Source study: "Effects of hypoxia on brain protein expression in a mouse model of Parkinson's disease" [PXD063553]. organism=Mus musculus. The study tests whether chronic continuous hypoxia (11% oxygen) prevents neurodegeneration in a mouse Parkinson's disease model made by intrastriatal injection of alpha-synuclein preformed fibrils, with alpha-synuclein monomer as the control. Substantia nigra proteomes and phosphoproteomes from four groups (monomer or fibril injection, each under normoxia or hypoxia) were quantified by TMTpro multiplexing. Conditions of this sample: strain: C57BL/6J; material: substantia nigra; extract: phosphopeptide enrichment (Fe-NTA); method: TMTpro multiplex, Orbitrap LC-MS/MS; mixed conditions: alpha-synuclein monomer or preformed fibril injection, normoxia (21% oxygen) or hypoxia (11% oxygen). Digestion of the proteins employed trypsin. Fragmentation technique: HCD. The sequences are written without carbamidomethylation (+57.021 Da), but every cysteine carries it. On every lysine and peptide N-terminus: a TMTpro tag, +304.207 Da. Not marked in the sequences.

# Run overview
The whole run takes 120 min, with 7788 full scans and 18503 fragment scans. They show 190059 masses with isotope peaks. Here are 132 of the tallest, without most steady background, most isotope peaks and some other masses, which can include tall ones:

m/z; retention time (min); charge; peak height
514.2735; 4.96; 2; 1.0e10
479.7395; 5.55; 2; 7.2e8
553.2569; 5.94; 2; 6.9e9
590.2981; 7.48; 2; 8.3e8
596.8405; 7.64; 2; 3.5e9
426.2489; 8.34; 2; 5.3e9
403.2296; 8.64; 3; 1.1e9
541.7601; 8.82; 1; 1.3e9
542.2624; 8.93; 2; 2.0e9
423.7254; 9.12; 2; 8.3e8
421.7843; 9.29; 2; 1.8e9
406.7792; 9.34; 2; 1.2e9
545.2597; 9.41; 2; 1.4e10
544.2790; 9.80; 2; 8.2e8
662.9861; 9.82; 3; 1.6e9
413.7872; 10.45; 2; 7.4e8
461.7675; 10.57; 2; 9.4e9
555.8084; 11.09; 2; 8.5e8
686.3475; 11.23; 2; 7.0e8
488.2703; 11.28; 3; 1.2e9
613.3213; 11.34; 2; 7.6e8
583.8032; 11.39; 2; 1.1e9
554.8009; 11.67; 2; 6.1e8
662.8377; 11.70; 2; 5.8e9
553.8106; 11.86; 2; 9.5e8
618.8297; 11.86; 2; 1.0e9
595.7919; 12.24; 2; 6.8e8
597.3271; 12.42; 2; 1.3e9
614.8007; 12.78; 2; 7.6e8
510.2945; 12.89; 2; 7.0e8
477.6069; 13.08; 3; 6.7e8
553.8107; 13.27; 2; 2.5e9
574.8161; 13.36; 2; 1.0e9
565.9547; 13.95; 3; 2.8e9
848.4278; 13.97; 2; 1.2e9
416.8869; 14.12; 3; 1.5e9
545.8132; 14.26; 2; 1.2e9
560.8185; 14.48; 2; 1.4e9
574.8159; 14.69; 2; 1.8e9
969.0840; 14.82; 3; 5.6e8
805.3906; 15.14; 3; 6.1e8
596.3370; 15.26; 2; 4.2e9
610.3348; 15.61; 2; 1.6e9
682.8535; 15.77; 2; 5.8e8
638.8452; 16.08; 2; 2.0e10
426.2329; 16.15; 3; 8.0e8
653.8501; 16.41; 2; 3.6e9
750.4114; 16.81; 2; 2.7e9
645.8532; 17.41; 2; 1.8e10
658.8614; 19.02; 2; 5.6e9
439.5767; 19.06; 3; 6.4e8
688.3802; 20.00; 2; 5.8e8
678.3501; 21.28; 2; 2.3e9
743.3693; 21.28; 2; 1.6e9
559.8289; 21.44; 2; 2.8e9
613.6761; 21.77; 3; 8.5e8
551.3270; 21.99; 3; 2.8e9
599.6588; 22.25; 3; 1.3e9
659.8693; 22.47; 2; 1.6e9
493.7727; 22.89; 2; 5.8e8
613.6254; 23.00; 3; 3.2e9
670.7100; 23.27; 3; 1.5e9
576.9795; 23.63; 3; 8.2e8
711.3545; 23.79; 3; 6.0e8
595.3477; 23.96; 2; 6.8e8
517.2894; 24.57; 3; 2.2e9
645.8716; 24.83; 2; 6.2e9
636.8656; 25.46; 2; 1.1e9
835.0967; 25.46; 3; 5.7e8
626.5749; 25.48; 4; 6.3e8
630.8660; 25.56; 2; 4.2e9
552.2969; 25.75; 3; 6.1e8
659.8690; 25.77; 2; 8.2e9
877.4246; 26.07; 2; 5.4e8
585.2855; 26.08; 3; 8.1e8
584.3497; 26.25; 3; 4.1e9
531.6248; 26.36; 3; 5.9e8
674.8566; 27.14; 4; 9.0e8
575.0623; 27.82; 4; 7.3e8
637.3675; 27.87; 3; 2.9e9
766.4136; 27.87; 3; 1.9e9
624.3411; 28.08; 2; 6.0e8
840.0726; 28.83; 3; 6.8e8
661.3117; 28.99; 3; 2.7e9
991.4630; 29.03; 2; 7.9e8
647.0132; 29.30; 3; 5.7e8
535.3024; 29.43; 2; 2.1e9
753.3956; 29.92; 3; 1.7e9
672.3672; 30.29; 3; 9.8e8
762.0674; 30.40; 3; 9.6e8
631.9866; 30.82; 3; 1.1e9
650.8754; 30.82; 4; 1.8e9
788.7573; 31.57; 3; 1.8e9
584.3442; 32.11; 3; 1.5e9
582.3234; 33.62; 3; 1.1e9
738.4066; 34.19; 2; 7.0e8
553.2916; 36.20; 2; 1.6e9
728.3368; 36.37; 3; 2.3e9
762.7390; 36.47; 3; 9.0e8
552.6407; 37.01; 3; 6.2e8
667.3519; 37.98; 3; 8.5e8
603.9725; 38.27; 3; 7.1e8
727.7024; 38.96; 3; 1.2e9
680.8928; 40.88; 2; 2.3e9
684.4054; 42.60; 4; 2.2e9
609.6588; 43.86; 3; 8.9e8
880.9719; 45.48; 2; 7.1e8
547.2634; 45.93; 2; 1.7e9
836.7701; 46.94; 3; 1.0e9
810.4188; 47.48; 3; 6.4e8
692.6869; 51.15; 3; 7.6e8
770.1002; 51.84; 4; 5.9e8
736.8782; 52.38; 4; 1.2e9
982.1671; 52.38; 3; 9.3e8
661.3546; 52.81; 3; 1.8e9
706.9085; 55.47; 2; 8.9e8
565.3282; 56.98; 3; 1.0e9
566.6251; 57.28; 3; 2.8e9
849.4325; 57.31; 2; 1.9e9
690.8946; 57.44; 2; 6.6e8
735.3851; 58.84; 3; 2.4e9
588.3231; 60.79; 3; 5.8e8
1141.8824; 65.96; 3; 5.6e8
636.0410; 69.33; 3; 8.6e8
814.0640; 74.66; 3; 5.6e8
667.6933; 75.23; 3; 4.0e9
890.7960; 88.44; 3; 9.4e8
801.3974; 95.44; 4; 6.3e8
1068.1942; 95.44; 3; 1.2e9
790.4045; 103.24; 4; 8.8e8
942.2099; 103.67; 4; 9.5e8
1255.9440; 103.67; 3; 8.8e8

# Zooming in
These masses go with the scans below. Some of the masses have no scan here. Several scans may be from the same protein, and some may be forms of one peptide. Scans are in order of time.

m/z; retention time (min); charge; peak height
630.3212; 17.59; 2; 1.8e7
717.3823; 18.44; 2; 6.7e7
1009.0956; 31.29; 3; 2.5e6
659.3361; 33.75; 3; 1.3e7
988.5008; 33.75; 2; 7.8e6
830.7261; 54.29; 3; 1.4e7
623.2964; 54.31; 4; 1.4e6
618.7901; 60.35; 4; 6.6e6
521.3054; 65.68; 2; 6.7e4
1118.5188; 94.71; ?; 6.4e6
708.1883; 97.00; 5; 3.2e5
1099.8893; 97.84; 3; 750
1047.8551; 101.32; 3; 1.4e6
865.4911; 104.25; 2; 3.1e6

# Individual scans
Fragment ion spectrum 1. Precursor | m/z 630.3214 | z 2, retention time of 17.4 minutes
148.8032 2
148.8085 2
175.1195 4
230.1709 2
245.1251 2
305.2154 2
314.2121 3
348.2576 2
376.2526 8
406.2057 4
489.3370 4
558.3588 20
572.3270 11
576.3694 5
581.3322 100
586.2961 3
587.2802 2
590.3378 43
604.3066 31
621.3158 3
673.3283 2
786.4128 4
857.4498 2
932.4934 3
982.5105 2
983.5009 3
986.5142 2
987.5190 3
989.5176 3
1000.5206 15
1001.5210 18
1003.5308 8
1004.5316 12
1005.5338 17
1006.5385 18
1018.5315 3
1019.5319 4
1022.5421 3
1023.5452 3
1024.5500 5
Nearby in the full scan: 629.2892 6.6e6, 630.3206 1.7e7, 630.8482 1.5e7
Fragment ions:
175.1195: y1 +R
406.2057: y4 +GSS
604.3066: y6 +PT
376.2526: b1 +A
489.3370: b2 +L
245.1251: y2-NH3
586.2961: y6-H2O
587.2802: y6-NH3
673.3283: y7-H3PO4
786.4128: y8-H3PO4
558.3588: b3-H3PO4
348.2576: a1
581.3322: precursor-H3PO4(2+)
621.3158: precursor-H2O(2+)
305.2154: intact tag
Sequences that fit:
1) ALS[+79.9663]PTGSSR [confident]

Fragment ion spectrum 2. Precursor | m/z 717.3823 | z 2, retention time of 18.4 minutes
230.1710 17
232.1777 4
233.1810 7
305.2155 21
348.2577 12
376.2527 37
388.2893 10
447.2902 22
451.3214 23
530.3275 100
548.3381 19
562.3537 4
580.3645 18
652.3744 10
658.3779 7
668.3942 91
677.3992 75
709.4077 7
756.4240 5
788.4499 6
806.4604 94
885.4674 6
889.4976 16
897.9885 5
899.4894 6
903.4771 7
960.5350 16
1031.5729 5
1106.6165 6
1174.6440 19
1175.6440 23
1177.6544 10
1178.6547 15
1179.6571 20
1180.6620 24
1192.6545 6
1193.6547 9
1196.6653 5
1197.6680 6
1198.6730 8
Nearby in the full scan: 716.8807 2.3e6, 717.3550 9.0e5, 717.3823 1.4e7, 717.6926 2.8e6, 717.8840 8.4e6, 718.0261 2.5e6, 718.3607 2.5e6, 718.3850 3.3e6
Fragment ions:
451.3214: y1 +K
580.3645: y2 +E
709.4077: y3 +E
806.4604: y4 +P
376.2527: b1 +A
447.2902: b2 +A
562.3537: y2-H2O
788.4499: y4-H2O
889.4976: y5-H3PO4
960.5350: y6-H3PO4
530.3275: b3-H3PO4
756.4240: b5-H3PO4
885.4674: b6-H3PO4
348.2577: a1
668.3942: precursor-H3PO4(2+)
305.2155: intact tag
Sequences that fit:
1) AAT[+79.9663]PEEK [confident]

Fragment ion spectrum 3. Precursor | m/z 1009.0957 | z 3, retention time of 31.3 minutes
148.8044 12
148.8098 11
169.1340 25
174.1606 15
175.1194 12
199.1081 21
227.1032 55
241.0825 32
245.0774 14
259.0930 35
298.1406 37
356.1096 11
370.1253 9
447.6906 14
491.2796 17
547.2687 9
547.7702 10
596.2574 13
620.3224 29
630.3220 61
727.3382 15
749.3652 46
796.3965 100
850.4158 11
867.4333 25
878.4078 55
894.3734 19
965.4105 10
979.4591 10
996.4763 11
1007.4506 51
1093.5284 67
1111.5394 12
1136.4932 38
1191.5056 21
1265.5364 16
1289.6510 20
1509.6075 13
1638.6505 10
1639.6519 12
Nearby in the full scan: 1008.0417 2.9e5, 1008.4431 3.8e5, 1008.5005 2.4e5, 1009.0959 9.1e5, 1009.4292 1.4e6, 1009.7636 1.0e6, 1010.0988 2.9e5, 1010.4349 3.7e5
Fragment ions:
175.1194: y1 +R
630.3220: y5
894.3734: y7 +PS[+79.9663]
447.6906: y7(2+)
965.4105: y8 +A
1191.5056: y10 +PE
596.2574: y10(2+)
491.2796: b2 +GE
620.3224: b3 +E
749.3652: b4 +E
878.4078: b5 +E
1007.4506: b6 +E
1136.4932: b7 +E
1265.5364: b8 +E
1509.6075: b10 +ED
1638.6505: b11 +E
796.3965: y7-H3PO4
867.4333: y8-H3PO4
996.4763: y9-H3PO4
1093.5284: y10-H3PO4
547.2687: y10-H3PO4(2+)
1289.6510: y12-H3PO4
850.4158: a5
979.4591: a6
199.1081: int PT
227.1032: int EP
241.0825: int EE-H2O
245.0774: int ED
259.0930: int EE
298.1406: int PEA
547.7702: y10-H3PO4(2+) 13C
1639.6519: b11 13C
Sequences that fit:
1) GEEEEEEEEDEPVPEAPS[+79.9663]PTQER [confident]

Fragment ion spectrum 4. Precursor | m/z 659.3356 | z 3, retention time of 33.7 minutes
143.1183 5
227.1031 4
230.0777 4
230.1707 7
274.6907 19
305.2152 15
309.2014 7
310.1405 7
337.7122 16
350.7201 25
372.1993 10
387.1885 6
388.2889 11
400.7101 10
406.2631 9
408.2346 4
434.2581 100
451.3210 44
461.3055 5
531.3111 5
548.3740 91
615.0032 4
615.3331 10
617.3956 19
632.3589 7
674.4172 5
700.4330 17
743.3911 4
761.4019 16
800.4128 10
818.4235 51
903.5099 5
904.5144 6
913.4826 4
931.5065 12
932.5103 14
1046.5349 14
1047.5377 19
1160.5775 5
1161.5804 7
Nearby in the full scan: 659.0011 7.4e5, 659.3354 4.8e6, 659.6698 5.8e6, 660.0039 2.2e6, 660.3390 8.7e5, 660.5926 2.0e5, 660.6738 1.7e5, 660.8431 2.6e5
Fragment ions:
451.3210: y1 +K
548.3740: y2 +P
274.6907: y2(2+)
434.2581: b1 +E
531.3111: b2 +P
761.4019: b4 +ET
818.4235: b5 +G
931.5065: b6 +L
1046.5349: b7 +D
1160.5775: b8 +N
617.3956: y3-H3PO4
309.2014: y3-H3PO4(2+)
743.3911: b4-H2O
800.4128: b5-H2O
406.2631: a1
632.3589: a3
903.5099: a6
227.1031: int PE
230.0777: int DN
387.1885: int TGLD
305.2152: intact tag
932.5103: b6 13C
Sequences that fit:
1) EPETGLDNTS[+79.9663]PK [confident]

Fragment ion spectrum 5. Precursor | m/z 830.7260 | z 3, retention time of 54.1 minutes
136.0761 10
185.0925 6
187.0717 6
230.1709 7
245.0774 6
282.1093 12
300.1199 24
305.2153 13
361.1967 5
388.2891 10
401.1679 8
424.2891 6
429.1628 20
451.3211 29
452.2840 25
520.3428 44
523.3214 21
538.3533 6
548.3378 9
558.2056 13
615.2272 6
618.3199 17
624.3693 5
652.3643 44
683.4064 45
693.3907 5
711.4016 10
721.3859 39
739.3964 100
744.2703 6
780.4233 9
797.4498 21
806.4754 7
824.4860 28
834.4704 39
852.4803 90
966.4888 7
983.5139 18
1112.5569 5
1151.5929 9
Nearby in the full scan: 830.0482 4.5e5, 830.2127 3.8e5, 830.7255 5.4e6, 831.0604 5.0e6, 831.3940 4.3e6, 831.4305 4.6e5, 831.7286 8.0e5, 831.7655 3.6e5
Fragment ions:
451.3211: y1 +K
618.3199: y2 +S[+79.9663]
452.2840: b1 +F
523.3214: b2 +A
652.3643: b3 +E
739.3964: b4 +S
852.4803: b5 +L
1151.5929: b8 +PSD
520.3428: y2-H3PO4
683.4064: y3-H3PO4
797.4498: y4-H3PO4
983.5139: y6-H3PO4
1112.5569: y7-H3PO4
721.3859: b4-H2O
834.4704: b5-H2O
424.2891: a1
624.3693: a3
711.4016: a4
824.4860: a5
185.0925: int PS
187.0717: int EG
245.0774: int DE
282.1093: int PSD-H2O
300.1199: int PSD
429.1628: int PSDE
558.2056: int PSDEE
615.2272: int PSDEEG
136.0761: imm Y
305.2153: intact tag
Sequences that fit:
1) FAESLPSDEEGENYS[+79.9663]K [confident]

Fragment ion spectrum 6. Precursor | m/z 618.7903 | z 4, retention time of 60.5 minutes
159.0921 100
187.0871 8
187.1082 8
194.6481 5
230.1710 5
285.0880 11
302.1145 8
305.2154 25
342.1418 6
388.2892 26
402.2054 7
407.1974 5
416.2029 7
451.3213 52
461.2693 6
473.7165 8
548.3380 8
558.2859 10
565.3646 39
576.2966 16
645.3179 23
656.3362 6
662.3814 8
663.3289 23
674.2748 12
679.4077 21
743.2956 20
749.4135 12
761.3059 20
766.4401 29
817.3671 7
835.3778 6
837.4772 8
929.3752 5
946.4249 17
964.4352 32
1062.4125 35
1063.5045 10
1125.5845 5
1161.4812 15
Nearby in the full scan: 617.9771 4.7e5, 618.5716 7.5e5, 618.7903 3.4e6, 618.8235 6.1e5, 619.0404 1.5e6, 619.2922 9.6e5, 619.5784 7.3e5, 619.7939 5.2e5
Fragment ions:
451.3213: y1 +K
565.3646: y2 +N
679.4077: y3 +N
766.4401: y4 +S
837.4772: y5 +A
1125.5845: y9
656.3362: y10(2+) +W
674.2748: b3 +SS[+79.9663]D
761.3059: b4 +S
1062.4125: b6 +WD
1161.4812: b7 +V
548.3380: y2-NH3
662.3814: y3-NH3
749.4135: y4-NH3
461.2693: b2-H3PO4
576.2966: b3-H3PO4
663.3289: b4-H3PO4
743.2956: b4-H2O
929.3752: b5-H2O
964.4352: b6-H3PO4
1063.5045: b7-H3PO4
302.1145: int WD
159.0921: imm W
305.2154: intact tag
Sequences that fit:
1) SS[+79.9663]DSWDVWGSGSASNNK [tentative]
2) S[+79.9663]SDSWDVWGSGSASNNK [tentative]
The fragments leave the site open.

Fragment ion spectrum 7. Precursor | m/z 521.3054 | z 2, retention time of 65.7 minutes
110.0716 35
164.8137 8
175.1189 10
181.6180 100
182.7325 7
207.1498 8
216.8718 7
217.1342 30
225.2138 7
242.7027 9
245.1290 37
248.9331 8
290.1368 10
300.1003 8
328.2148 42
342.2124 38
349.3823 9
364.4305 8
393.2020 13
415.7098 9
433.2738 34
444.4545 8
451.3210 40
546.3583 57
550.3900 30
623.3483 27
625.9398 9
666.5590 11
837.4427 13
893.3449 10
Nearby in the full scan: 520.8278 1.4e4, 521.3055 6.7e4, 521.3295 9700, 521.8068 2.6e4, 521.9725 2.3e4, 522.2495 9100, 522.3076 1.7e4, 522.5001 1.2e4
Fragment ions: none
Sequences that fit: no peptide assigned

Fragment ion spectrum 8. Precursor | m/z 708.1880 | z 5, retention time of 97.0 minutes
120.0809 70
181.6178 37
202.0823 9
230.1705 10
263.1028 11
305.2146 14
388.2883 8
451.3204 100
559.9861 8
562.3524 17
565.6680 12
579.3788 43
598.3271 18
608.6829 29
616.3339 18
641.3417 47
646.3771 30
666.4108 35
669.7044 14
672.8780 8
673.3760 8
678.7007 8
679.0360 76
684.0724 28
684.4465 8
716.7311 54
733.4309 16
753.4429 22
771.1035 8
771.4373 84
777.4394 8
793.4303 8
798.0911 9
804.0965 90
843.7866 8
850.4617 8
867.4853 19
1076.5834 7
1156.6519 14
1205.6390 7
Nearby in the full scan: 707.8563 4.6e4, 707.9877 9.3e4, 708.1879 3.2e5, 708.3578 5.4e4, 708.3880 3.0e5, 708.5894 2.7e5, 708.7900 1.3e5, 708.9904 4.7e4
Fragment ions:
451.3204: y1 +K
579.3788: y2 +Q
666.4108: y3 +S
753.4429: y4 +S
867.4853: y5 +N
733.4309: b4(2+)
559.9861: b6(3+) +PD
598.3271: b7(3+) +D
641.3417: b8(3+) +E
679.0360: b9(3+) +L
716.7311: b10(3+) +L
1205.6390: b12(2+) +FD
804.0965: b12(3+)
562.3524: y2-NH3
850.4617: y5-NH3
684.4465: b4-H3PO4(2+)
1156.6519: b12-H3PO4(2+)
202.0823: int NS
263.1028: int FD
120.0809: imm F
305.2146: intact tag
Sequences that fit:
1) KKS[+79.9663]EPDDELLFDFLNSSQK [confident]

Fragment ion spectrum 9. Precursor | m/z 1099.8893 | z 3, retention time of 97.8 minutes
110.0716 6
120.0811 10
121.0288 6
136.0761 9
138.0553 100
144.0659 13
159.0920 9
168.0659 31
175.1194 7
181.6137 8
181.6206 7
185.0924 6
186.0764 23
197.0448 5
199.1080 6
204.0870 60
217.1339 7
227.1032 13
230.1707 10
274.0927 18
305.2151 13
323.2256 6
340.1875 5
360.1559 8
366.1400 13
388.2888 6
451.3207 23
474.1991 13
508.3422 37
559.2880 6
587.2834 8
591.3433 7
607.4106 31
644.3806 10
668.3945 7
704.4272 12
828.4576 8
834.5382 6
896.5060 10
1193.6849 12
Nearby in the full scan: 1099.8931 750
Fragment ions:
451.3207: y1 +K
508.3422: y2 +G
607.4106: y3 +V
834.5382: y5 +NI
1193.6849: y8 +PFD
644.3806: b3-H2O
340.1875: int PEL
360.1559: int PFD
474.1991: int PFDN
587.2834: int PFDNI
120.0811: imm F
159.0920: imm W
305.2151: intact tag
Sequences that fit:
1) RNSGATFTEGSWS[+79.9663]PELPFDNIVGK [tentative]
2) RNSGATFTEGS[+79.9663]WSPELPFDNIVGK [doubtful]
The fragments leave the site open.

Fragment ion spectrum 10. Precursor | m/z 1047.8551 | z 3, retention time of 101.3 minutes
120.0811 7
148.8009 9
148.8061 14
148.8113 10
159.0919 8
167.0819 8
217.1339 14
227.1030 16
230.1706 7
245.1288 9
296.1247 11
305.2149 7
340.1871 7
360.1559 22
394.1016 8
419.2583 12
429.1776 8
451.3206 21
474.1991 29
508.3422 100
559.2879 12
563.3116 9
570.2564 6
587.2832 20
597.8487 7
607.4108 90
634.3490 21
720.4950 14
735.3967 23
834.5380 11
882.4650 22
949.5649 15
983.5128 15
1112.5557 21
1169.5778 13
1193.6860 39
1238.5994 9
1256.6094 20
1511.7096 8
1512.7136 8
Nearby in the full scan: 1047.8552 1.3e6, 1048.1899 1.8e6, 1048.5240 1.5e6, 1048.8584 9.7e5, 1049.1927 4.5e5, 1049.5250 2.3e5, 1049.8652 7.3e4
Fragment ions:
451.3206: y1 +K
508.3422: y2 +G
607.4108: y3 +V
720.4950: y4 +I
834.5380: y5 +N
949.5649: y6 +D
1193.6860: y8 +PF
419.2583: b1 +N
563.3116: b3 +SG
634.3490: b4 +A
735.3967: b5 +T
882.4650: b6 +F
983.5128: b7 +T
1112.5557: b8 +E
1169.5778: b9 +G
1256.6094: b10 +S
1238.5994: b10-H2O
1511.7096: b12-H3PO4
217.1339: int PF-CO
227.1030: int PE
245.1288: int PF
340.1871: int PEL
360.1559: int PFD
394.1016: int S[+79.9663]PE
474.1991: int PFDN
587.2832: int PFDNI
120.0811: imm F
159.0919: imm W
305.2149: intact tag
1512.7136: b12-H3PO4 13C
Sequences that fit:
1) NSGATFTEGSWS[+79.9663]PELPFDNIVGK [confident]

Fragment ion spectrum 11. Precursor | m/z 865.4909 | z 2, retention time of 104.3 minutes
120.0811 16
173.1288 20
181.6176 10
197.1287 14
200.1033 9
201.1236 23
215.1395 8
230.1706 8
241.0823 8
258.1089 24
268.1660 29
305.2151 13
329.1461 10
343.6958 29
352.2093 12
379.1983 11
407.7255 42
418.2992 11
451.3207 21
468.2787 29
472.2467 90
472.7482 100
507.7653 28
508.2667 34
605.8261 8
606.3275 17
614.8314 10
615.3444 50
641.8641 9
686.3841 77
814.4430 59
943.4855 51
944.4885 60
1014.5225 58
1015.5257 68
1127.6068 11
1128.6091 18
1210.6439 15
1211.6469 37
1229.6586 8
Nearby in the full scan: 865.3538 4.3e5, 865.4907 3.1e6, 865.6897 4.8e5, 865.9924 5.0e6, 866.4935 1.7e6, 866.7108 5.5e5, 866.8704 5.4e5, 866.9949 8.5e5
Fragment ions:
468.2787: b1 +Y
615.3444: b2 +F
686.3841: b3 +A
814.4430: b4 +Q
943.4855: b5 +E
1014.5225: b6 +A
1127.6068: b7 +L
1210.6439: b8-H2O
329.1461: int AQE
120.0811: imm F
305.2151: intact tag
944.4885: b5 13C
1015.5257: b6 13C
Sequences that fit:
1) YFAQEALTVLSLA [confident]

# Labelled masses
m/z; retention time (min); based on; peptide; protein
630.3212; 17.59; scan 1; ALS[+79.9663]PTGSSR; Unc13a
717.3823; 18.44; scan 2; AAT[+79.9663]PEEK; Unc13a
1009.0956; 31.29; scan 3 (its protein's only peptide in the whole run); GEEEEEEEEDEPVPEAPS[+79.9663]PTQER; Clip3 (rests on one peptide)
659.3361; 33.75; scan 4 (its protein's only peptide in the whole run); EPETGLDNTS[+79.9663]PK; Gak (rests on one peptide)
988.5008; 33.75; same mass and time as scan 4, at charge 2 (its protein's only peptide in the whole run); EPETGLDNTS[+79.9663]PK; Gak (rests on one peptide)
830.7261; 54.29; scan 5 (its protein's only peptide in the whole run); FAESLPSDEEGENYS[+79.9663]K; Penk (rests on one peptide)
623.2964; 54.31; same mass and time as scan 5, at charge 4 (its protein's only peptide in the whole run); FAESLPSDEEGENYS[+79.9663]K; Penk (rests on one peptide)
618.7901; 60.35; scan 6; SS[+79.9663]DSWDVWGSGSASNNK (site uncertain); Arfgap1
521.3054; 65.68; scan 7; unknown; -
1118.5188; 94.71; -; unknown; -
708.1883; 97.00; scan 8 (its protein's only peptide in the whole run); KKS[+79.9663]EPDDELLFDFLNSSQK; Golga5 (rests on one peptide)
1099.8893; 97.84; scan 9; RNSGATFTEGSWS[+79.9663]PELPFDNIVGK (only a guess); Adcy8, if the peptide is right
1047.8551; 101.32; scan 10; NSGATFTEGSWS[+79.9663]PELPFDNIVGK; Adcy8
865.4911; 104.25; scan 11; YFAQEALTVLSLA; Ppp2r1a

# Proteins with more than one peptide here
- Scans 1 and 2: 2 peptides of Protein unc-13 homolog A (Unc13a, Q4KUS2). These scans cover residues 253-261 and 414-420 of its 1712 residues.